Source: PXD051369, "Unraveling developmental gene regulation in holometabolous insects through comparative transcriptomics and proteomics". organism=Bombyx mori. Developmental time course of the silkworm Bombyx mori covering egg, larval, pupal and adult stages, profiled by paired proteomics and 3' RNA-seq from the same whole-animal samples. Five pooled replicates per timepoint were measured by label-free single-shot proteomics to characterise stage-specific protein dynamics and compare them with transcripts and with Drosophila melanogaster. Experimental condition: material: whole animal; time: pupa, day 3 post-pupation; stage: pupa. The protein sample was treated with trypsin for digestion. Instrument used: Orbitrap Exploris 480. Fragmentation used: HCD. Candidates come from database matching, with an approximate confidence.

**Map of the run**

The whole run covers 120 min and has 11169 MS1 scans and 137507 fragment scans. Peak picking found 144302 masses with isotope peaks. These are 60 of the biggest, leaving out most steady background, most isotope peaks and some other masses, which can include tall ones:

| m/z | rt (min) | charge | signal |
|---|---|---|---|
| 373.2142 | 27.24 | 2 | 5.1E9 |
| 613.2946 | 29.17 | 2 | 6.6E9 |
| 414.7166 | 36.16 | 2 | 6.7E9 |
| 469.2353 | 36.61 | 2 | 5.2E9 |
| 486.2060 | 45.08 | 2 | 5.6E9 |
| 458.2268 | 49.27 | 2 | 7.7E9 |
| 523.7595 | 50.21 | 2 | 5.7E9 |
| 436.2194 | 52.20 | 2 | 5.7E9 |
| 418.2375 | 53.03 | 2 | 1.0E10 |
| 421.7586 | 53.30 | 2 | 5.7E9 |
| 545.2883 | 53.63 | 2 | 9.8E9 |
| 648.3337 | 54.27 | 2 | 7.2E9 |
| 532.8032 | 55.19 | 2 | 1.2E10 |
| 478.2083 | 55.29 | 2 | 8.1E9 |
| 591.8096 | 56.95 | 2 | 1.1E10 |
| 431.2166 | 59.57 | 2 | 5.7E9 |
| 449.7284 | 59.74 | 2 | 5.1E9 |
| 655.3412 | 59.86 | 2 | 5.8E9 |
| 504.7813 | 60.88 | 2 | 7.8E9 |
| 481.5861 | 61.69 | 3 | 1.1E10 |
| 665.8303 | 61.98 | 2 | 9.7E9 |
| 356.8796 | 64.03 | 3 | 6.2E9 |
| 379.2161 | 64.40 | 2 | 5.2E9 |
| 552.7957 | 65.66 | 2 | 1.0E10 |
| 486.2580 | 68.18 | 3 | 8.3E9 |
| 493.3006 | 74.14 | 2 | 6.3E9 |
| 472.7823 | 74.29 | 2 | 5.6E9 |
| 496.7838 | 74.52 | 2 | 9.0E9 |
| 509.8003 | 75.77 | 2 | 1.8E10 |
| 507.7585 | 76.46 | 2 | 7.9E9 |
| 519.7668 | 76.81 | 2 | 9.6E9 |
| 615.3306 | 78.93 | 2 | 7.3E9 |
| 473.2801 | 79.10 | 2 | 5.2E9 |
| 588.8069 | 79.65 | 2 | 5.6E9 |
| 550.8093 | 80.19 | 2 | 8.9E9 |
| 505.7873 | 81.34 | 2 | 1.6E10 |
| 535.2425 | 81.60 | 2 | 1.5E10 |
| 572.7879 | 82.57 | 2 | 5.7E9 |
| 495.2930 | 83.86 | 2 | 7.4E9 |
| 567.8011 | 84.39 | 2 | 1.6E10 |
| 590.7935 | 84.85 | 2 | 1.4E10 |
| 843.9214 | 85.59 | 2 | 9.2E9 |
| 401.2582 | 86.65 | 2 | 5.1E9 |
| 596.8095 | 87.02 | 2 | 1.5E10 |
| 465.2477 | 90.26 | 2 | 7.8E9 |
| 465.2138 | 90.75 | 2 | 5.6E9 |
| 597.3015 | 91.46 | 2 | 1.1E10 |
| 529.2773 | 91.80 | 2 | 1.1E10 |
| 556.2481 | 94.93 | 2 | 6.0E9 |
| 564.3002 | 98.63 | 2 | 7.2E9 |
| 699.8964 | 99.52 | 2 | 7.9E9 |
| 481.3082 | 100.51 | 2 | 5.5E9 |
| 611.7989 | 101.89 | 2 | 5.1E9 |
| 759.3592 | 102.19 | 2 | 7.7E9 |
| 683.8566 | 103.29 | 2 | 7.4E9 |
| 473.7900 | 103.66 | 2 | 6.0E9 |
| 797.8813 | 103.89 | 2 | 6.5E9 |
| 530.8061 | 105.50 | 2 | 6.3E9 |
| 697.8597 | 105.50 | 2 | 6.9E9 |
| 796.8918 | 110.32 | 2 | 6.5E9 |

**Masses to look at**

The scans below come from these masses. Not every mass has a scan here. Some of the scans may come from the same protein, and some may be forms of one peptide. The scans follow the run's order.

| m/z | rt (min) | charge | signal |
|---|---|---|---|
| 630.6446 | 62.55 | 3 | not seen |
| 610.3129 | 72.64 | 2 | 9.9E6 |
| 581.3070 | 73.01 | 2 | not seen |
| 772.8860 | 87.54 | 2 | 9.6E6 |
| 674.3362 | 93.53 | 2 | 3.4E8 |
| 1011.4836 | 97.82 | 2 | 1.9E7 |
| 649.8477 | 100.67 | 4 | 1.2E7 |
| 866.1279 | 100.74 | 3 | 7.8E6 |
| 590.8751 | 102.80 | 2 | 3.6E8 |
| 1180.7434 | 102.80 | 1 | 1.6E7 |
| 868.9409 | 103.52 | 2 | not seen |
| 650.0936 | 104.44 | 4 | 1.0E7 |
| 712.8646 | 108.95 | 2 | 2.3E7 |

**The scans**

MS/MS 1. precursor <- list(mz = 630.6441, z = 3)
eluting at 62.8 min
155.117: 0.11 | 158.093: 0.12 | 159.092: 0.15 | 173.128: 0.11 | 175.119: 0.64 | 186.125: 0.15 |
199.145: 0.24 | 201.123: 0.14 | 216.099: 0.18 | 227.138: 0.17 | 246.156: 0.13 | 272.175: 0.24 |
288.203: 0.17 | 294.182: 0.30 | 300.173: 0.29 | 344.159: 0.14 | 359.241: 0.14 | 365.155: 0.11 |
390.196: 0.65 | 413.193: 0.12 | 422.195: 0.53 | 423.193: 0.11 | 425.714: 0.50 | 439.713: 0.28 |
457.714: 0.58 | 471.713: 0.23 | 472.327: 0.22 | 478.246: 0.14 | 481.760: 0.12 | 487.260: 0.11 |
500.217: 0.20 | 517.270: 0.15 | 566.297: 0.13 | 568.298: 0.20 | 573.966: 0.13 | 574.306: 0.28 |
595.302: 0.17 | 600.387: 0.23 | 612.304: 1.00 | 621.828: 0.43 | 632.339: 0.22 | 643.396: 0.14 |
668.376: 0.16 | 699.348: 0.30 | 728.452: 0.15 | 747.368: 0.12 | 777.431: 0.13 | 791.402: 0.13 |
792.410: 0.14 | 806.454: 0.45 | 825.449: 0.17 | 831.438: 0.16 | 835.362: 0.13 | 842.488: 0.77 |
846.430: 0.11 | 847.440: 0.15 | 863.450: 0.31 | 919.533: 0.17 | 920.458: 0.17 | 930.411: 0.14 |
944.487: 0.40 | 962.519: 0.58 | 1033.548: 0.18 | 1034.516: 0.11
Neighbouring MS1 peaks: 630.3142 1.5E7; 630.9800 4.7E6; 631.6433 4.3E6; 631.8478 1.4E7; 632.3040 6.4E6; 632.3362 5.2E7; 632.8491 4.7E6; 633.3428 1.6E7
Fragment assignments:
ion	m/z
y1	175.119
y6	699.348
y2	272.175
b3-H2O 2+	186.125
b7 13C	847.440
y8	930.411
b6	747.368
y1-NH3	158.093
b7	846.430
y4	487.260
Best hit: FLKDENVLAC[Carbamidomethyl]PDNTPR via the M+1 peak
ID confidence: more likely than not, 75%
Other contenders: none
From: receptor protein-tyrosine kinase (100527944, E3VLC1), if the peptide is right

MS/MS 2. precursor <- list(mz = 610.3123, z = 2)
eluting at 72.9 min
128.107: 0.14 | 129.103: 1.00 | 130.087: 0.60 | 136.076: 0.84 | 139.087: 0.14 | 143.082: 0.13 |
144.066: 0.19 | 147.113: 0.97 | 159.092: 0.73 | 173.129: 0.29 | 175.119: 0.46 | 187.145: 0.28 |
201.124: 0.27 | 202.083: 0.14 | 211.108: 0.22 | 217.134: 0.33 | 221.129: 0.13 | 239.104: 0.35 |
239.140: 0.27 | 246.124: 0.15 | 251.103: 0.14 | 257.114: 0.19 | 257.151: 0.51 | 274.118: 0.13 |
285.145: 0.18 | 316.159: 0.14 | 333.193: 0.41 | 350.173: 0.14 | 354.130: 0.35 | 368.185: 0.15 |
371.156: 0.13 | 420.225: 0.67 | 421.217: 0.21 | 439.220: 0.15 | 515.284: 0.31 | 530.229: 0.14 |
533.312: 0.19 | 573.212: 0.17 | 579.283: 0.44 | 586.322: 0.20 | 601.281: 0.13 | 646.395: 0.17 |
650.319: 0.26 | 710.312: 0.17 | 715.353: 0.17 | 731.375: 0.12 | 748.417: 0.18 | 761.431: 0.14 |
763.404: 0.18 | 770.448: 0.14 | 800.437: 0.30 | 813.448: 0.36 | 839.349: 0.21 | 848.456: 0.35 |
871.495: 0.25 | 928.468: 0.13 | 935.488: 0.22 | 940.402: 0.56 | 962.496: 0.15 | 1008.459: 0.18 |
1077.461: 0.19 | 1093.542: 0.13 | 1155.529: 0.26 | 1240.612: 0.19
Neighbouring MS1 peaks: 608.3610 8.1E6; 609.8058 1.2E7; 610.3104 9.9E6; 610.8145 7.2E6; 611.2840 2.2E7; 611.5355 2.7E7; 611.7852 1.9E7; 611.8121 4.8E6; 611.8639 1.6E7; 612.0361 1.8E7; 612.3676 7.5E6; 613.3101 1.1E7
Fragment assignments: none made
Best hit: no peptide assigned

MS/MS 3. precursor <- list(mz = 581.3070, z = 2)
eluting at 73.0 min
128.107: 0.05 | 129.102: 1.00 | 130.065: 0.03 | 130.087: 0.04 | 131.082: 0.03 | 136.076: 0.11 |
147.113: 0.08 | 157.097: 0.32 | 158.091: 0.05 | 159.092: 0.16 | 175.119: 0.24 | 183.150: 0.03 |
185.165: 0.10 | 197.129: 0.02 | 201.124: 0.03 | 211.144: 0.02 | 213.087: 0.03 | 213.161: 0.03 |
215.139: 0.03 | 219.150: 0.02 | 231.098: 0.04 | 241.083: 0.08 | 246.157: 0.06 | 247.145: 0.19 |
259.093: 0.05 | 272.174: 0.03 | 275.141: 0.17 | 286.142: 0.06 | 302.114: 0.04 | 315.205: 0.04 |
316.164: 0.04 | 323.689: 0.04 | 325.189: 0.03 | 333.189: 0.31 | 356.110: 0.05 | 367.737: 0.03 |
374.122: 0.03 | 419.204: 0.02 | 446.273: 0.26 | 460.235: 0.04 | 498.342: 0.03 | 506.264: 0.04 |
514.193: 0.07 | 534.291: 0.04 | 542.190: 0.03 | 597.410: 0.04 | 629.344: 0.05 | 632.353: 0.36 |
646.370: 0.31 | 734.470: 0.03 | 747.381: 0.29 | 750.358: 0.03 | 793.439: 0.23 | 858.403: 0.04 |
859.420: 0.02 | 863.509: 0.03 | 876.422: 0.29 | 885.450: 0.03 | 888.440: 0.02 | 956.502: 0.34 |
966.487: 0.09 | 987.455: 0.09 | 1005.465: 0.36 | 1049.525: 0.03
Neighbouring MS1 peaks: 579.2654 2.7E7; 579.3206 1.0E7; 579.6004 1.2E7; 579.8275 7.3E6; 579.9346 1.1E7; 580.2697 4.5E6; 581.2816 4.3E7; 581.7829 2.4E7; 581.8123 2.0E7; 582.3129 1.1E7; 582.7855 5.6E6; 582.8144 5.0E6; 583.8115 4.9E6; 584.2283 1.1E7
Fragment assignments: none made
Best hit: no reliable match
Seems to contain ions of: GVEEDWLSAR (2+, m/z 581.28): b2 157.097, y1 175.119, y2 246.157, b3 286.142, y3 333.189, y4 446.273, y5 632.353, y6 747.381, y7 876.422, y8 1005.465

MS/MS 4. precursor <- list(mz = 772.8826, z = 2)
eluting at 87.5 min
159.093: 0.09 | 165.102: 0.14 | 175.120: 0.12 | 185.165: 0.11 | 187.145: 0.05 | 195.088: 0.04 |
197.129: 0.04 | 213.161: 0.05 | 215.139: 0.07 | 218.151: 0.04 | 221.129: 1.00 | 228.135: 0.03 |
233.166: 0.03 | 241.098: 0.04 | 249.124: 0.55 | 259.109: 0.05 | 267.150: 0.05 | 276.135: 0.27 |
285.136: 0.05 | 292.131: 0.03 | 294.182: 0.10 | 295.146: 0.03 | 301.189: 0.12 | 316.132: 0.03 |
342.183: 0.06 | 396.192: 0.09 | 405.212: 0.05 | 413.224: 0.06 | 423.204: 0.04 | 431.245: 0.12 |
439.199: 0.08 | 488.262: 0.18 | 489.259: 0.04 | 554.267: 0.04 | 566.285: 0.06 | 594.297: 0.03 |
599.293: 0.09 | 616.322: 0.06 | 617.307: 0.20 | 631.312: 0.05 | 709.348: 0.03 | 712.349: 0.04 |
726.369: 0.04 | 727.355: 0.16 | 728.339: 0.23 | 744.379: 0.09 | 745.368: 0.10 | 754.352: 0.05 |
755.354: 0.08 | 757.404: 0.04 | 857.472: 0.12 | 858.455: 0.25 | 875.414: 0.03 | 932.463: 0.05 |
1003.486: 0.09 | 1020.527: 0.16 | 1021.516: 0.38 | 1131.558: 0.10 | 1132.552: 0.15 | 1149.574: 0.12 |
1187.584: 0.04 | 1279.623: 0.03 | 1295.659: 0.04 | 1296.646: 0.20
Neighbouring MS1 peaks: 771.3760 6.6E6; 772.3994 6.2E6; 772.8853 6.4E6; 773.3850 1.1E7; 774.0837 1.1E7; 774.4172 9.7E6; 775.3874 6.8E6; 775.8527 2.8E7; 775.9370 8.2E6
Fragment assignments: none made
Best hit: unassigned
Seems to contain ions of: TFFQYLQQGHFK (2+, m/z 772.39): b2 249.124, y2 294.182, b3 396.192, y4 488.262, y5 616.322, y6 744.379, y8 1020.527, y10 1295.659

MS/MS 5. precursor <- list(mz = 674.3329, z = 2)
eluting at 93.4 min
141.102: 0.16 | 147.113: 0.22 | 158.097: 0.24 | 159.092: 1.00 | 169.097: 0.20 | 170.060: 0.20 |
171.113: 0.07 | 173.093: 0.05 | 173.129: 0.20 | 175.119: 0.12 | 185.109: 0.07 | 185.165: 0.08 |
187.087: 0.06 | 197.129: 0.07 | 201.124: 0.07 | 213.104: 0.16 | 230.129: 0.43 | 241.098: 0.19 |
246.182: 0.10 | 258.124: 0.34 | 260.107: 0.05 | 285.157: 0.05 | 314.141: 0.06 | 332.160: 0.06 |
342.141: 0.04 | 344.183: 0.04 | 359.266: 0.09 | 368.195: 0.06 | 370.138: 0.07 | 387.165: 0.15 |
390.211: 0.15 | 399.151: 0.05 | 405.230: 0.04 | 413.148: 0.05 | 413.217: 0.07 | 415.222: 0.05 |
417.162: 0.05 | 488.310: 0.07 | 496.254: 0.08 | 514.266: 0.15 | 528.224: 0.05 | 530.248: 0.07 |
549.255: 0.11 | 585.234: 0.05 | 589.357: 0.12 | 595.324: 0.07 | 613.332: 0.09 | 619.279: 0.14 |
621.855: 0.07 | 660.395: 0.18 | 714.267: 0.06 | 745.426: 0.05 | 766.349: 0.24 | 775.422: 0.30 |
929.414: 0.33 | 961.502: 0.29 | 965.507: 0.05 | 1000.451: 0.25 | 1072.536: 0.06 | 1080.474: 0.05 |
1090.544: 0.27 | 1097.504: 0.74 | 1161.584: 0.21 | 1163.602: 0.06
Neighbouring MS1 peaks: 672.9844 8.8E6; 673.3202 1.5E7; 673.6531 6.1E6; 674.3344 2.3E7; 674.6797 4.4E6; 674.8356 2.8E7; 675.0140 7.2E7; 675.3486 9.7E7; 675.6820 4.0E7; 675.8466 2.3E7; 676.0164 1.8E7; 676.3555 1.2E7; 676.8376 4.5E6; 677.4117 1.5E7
Fragment assignments:
ion	m/z
imm W	159.092
a2	230.129
b2	258.124
y7	775.422
y8	961.502
y9	1090.544
y1	147.113
y10	1161.584
y6	660.395
b3	387.165
y5	589.357
y2	246.182
y3	359.266
y4	488.310
y9-H2O	1072.536
internal-DATE	417.162
internal-ATEL	415.222
internal-AT	173.093
internal-TEL	344.183
Best hit: WAEWDATELVK
ID confidence: almost certain, 99%
Other contenders: none
From: S-formylglutathione hydrolase (A0A8R2AJN6)
Looks chimeric with: TVQNAVITVPAYFNDSQR (3+, m/z 675.01): y1 175.119, b2 201.124, y3 390.211, b5 514.266, b6 613.332, y5 619.279, y6 766.349, y7 929.414, y8 1000.451, y9 1097.504

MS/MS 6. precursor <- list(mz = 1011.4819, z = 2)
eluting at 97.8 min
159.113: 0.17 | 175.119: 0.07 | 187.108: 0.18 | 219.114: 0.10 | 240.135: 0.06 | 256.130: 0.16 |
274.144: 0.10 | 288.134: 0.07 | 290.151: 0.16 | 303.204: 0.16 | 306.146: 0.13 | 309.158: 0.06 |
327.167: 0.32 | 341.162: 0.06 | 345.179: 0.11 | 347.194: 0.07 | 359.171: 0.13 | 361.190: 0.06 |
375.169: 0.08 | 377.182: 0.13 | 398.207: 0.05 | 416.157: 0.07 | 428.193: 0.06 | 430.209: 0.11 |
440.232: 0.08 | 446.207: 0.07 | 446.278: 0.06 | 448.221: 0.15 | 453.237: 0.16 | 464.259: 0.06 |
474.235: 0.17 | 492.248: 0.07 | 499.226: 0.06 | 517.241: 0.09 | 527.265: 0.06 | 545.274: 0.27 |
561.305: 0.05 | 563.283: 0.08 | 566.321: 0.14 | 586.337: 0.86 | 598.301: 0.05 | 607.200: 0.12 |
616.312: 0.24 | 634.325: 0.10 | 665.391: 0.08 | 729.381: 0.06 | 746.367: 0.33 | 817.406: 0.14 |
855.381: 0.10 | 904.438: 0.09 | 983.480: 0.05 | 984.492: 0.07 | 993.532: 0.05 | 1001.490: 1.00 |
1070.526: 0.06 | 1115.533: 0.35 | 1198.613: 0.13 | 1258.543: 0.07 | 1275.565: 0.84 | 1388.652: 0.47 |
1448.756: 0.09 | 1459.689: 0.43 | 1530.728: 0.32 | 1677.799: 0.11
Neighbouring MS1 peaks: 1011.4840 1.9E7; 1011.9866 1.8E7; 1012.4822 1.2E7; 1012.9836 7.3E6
Fragment assignments:
ion	m/z
y9	1001.490
y5	586.337
y11	1275.565
y12	1388.652
y13	1459.689
y10	1115.533
y6	746.367
b4-H2O	327.167
y14	1530.728
b6-H2O	545.274
b7-H2O	616.312
b2	187.108
a2	159.113
b5-H2O	474.235
internal-AFA	290.151
y3	303.204
b3-H2O	256.130
y7	817.406
internal-SAFA	377.182
internal-SAF	306.146
y15	1677.799
b4	345.179
b3	274.144
b7	634.325
internal-AF	219.114
y8	904.438
b6	563.283
internal-PWGV	440.232
b5	492.248
y11-NH3	1258.543
internal-SAF-H2O	288.134
internal-AFAA	361.190
internal-PWG	341.162
y9-H2O	983.480
Best hit: SVSAFAAIC[Carbamidomethyl]NPSAC[Carbamidomethyl]PWGVK
ID confidence: almost certain, 99%
Other contenders: none
From: S-formylglutathione hydrolase (A0A8R2AJN6)

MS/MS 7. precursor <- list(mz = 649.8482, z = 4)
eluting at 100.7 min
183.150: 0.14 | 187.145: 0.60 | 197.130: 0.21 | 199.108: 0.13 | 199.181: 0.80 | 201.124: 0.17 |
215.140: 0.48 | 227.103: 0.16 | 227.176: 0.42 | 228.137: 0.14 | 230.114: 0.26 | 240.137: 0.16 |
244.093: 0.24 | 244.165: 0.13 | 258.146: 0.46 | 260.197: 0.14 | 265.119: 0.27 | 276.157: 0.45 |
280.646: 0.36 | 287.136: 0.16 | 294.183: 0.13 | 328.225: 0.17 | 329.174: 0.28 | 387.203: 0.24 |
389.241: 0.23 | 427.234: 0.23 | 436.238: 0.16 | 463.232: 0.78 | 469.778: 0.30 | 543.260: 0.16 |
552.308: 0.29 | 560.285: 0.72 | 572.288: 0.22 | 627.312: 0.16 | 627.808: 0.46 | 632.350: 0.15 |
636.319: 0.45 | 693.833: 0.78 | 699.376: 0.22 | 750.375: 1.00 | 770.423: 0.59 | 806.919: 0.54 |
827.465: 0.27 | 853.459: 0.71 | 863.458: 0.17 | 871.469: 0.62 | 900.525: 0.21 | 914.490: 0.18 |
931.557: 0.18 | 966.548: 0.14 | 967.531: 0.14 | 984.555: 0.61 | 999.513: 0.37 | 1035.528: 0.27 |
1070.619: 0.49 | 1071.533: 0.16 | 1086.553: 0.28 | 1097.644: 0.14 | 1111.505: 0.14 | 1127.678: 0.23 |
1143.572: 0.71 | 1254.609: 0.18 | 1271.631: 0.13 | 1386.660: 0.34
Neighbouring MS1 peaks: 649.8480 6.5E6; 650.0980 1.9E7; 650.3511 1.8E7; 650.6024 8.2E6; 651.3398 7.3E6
Fragment assignments:
ion	m/z
y13 2+	750.375
internal-LL-CO	199.181
b4	463.232
y12 2+	693.833
b5	560.285
b8-H2O	853.459
y10	1143.572
b8	871.469
b9	984.555
internal-LT-CO	187.145
b7	770.423
y14 2+	806.919
internal-LT	215.140
y11-NH3 2+	627.808
y2-H2O	258.146
y11 2+	636.319
y2	276.157
internal-LL	227.176
y8	999.513
b5 2+	280.646
y12	1386.660
y4	552.308
b6 2+	329.174
y9	1086.553
y6	827.465
internal-DQ	244.093
y3	389.241
b8-H2O 2+	427.234
y5	699.376
y10 2+	572.288
internal-LT-H2O	197.130
y11-NH3	1254.609
internal-LTL	328.225
y15 2+	863.458
y11-H2O 2+	627.312
b8 2+	436.238
b5-NH3	543.260
b10	1097.644
b9-H2O	966.548
b9-NH3	967.531
y11	1271.631
Best hit: KYNGPPLTLLLDQGSGDKFYLEK
ID confidence: almost certain, 99%
Other contenders: none
From: S-formylglutathione hydrolase (A0A8R2AJN6)

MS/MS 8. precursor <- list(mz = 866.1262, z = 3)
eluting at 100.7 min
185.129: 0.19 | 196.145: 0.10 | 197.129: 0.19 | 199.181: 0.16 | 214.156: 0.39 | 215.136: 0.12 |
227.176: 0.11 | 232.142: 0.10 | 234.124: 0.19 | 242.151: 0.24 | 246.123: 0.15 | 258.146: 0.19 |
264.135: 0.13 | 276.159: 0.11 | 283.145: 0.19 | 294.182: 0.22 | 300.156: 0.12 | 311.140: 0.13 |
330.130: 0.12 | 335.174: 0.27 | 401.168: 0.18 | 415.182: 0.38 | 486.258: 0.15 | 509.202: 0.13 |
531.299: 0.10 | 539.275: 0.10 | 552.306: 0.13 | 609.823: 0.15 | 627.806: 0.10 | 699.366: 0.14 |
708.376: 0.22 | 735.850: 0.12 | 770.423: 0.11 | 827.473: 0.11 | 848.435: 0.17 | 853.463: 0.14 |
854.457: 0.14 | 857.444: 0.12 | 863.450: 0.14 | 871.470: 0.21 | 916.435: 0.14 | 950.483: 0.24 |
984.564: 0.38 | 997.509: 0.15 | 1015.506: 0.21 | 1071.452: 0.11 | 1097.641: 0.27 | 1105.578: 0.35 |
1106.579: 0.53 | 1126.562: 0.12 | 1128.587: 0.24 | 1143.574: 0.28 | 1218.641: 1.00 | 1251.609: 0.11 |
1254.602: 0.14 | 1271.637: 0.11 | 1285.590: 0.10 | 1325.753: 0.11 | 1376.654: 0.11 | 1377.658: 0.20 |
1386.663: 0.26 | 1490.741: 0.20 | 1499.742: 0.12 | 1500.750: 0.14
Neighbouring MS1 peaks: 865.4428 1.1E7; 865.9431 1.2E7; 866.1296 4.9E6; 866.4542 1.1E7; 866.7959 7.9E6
Same neutral mass as scan 7, in a different charge state and at about the same time. The peaks in common include scan 7's y2, y4, y5, y6, y10, y11, y12 and y15 2+.
Fragment assignments:
ion	m/z
b9	984.564
y10	1143.574
b10	1097.641
y12	1386.663
b8	871.470
y2-H2O	258.146
y15 2+	863.450
b8-NH3	854.457
y13 13C	1500.750
y5	699.366
y11-NH3	1254.602
b8-H2O	853.463
y4	552.306
y10-NH3	1126.562
y13	1499.742
y6	827.473
b7	770.423
y2	276.159
b12	1325.753
y11	1271.637
y11-NH3 2+	627.806
Best hit: KYNGPPLTLLLDQGSGDKFYLEK
ID confidence: almost certain, 99%
Other contenders: none
From: S-formylglutathione hydrolase (A0A8R2AJN6)

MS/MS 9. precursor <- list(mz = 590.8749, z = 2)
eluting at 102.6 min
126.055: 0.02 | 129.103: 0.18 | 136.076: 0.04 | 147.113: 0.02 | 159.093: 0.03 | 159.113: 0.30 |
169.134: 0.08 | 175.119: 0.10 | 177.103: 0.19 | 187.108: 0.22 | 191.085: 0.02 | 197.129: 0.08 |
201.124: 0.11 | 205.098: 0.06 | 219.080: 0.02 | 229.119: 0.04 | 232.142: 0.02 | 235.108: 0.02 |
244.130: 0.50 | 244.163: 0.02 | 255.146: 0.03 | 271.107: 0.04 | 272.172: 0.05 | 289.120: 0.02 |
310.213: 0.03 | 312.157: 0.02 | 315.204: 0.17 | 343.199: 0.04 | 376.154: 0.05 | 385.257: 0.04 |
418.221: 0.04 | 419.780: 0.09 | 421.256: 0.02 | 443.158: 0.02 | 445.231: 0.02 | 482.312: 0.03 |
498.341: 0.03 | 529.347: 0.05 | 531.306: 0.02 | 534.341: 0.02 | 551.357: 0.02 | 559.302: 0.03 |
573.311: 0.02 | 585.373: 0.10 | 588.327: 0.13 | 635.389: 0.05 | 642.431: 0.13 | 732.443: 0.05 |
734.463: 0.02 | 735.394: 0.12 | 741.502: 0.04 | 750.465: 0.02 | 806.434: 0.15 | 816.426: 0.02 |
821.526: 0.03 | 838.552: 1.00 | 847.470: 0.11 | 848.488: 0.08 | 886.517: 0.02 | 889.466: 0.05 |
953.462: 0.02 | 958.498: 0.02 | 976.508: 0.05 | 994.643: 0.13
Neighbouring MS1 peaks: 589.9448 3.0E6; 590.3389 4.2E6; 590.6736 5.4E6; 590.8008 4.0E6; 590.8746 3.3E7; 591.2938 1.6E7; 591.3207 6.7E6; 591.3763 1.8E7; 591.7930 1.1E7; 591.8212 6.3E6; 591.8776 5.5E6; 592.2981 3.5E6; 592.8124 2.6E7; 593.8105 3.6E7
Fragment assignments:
ion	m/z
y7	838.552
b3	244.130
a2	159.113
b2	187.108
a4	315.204
y9	994.643
y5	642.431
y1	175.119
y7 2+	419.780
internal-VP-CO	169.134
internal-VP	197.129
y4	529.347
y6	741.502
b4	343.199
internal-PVI	310.213
y7-NH3	821.526
internal-PVILQ	551.357
Best hit: SVGVPVILQLR
ID confidence: almost certain, 99%
Other contenders: none
From: S-formylglutathione hydrolase (A0A8R2AJN6)
Looks chimeric with: DLM[Oxidation]AFGIWGR (2+, m/z 591.29): b2 229.119, y2 232.142, b3 376.154, y3 418.221, y4 531.306, y5 588.327, y6 735.394, y7 806.434

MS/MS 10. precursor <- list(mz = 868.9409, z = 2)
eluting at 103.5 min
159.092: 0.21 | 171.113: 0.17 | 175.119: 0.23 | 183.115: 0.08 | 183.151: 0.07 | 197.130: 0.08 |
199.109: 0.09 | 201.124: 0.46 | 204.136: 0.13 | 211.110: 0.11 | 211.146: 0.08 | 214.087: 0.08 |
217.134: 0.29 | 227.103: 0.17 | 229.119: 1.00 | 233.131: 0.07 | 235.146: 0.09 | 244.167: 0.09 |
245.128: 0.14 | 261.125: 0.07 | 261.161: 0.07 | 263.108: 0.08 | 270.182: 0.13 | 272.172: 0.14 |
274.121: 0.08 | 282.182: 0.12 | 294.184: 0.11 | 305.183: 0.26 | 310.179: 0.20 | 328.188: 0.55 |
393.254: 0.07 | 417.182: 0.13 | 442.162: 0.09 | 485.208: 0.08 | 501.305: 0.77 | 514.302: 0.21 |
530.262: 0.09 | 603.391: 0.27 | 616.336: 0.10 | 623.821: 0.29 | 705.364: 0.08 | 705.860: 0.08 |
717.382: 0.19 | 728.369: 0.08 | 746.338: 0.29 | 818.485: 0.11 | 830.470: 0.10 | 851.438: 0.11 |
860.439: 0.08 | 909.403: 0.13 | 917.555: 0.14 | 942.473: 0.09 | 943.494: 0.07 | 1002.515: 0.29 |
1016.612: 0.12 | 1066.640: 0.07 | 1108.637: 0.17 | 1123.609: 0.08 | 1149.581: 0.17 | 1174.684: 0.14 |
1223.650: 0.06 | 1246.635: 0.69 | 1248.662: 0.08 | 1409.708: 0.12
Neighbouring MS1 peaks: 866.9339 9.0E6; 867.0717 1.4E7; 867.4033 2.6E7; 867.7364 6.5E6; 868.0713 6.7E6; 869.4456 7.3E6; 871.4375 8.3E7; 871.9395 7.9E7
Fragment assignments:
ion	m/z
b2	229.119
y5	501.305
y12	1246.635
b3	328.188
a2	201.124
y12 2+	623.821
internal-PF-CO	217.134
y10	1002.515
y3	305.183
b3-H2O	310.179
y7	717.382
y11	1149.581
internal-PF	245.128
internal-PFGD	417.182
y2	204.136
y13	1409.708
b2-H2O	211.110
y8	830.470
y6	616.336
internal-PFGDI	530.262
prec-NH3 2+	860.439
y13 2+ 13C	705.860
internal-PV	197.130
y13 2+	705.364
internal-YP-CO	233.131
internal-YP	261.125
Best hit: EVVYPFGDITDPVTGK
ID confidence: almost certain, 99%
Other contenders: none
From: Mitochondrial ribosomal protein S17 (A0A8R2AF00)

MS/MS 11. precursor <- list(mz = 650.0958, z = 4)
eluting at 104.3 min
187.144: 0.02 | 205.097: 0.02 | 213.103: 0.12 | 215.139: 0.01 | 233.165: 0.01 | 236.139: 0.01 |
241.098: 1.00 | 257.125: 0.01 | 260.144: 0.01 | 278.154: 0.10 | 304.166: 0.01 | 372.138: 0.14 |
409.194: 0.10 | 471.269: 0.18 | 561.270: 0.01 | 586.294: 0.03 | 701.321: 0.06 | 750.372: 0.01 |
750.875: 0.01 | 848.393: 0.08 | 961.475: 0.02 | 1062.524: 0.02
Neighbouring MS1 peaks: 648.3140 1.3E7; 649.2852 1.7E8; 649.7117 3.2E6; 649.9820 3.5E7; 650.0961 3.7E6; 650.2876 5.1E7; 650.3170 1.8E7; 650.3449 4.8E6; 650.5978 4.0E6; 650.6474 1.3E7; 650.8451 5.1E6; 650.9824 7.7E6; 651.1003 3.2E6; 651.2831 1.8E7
Fragment assignments:
ion	m/z
y13 2+ 13C	750.875
b5	561.270
y13 2+	750.372
Best hit: KYN[Deamidated]GPPLTLLLDQGSGDKFYLEK
ID confidence: less likely, 35%
Other contenders: none
From: S-formylglutathione hydrolase (A0A8R2AJN6), if the peptide is right

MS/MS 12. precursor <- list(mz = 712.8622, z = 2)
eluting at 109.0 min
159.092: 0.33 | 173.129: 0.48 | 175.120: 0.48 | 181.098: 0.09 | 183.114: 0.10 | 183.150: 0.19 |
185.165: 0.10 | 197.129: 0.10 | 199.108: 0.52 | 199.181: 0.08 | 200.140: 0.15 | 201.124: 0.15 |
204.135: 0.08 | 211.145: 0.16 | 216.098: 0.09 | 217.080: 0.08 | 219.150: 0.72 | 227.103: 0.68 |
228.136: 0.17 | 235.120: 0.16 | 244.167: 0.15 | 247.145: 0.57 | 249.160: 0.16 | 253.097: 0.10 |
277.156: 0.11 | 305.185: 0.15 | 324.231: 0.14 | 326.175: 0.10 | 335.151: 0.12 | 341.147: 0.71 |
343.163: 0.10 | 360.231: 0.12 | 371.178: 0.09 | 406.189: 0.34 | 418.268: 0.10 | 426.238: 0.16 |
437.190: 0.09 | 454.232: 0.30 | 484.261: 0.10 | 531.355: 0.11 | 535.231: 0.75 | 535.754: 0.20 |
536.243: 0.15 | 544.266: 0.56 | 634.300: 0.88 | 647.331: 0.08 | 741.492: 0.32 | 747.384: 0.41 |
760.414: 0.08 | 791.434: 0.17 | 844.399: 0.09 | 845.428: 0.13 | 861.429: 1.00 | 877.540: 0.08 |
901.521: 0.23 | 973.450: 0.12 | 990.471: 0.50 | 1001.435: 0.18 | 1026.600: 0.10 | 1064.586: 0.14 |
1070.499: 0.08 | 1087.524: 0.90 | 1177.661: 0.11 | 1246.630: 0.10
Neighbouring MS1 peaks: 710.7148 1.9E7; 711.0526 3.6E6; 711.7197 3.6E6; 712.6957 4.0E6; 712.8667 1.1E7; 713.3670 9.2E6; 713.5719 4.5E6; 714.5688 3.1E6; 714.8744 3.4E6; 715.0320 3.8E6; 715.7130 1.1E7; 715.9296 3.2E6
Fragment assignments:
ion	m/z
y7	861.429
y9	1087.524
y5	634.300
y4	535.231
internal-PEN	341.147
internal-PE	227.103
y9 2+	544.266
internal-PE-CO	199.108
y8	990.471
y1	175.120
y6	747.384
y3	406.189
internal-LPEN	454.232
y9-NH3 2+	535.754
internal-LP-CO	183.150
internal-NL	228.136
b7	791.434
internal-LP	211.145
internal-NL-CO	200.140
internal-LLP	324.231
y8-NH3	973.450
y2	335.151
a2	197.129
y7-NH3	844.399
y9-NH3	1070.499
Best hit: [Gln->pyro-Glu]-QLLPENLVEAC[Carbamidomethyl]R
ID confidence: almost certain, 99%
Other contenders: none
From: S-formylglutathione hydrolase (A0A8R2AJN6)

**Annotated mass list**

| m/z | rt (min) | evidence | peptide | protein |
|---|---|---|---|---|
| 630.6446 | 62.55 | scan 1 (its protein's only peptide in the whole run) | FLKDENVLAC[Carbamidomethyl]PDNTPR via the M+1 peak (uncertain) | receptor protein-tyrosine kinase (E3VLC1), if the peptide is right (rests on one peptide) |
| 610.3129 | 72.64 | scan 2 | unknown | - |
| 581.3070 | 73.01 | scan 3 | unknown | - |
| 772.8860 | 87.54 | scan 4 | unknown | - |
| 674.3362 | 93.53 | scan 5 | WAEWDATELVK | S-formylglutathione hydrolase (A0A8R2AJN6) |
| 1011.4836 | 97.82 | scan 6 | SVSAFAAIC[Carbamidomethyl]NPSAC[Carbamidomethyl]PWGVK | S-formylglutathione hydrolase (A0A8R2AJN6) |
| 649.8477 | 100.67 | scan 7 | KYNGPPLTLLLDQGSGDKFYLEK | S-formylglutathione hydrolase (A0A8R2AJN6) |
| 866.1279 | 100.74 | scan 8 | KYNGPPLTLLLDQGSGDKFYLEK | S-formylglutathione hydrolase (A0A8R2AJN6) |
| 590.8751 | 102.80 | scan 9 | SVGVPVILQLR | S-formylglutathione hydrolase (A0A8R2AJN6) |
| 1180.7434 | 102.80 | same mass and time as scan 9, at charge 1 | SVGVPVILQLR | S-formylglutathione hydrolase (A0A8R2AJN6) |
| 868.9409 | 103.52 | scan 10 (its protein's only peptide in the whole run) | EVVYPFGDITDPVTGK | Mitochondrial ribosomal protein S17 (A0A8R2AF00) (rests on one peptide) |
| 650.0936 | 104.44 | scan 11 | KYN[Deamidated]GPPLTLLLDQGSGDKFYLEK (only a guess) | S-formylglutathione hydrolase (A0A8R2AJN6), if the peptide is right |
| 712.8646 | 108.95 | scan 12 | [Gln->pyro-Glu]-QLLPENLVEAC[Carbamidomethyl]R | S-formylglutathione hydrolase (A0A8R2AJN6) |

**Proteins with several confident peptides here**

- Scans 5, 6, 7, 8, 9 and 12: 5 peptides of S-formylglutathione hydrolase (A0A8R2AJN6). These scans cover residues 173-191 and 204-260 of its 287 residues. Scan 11 may belong here too.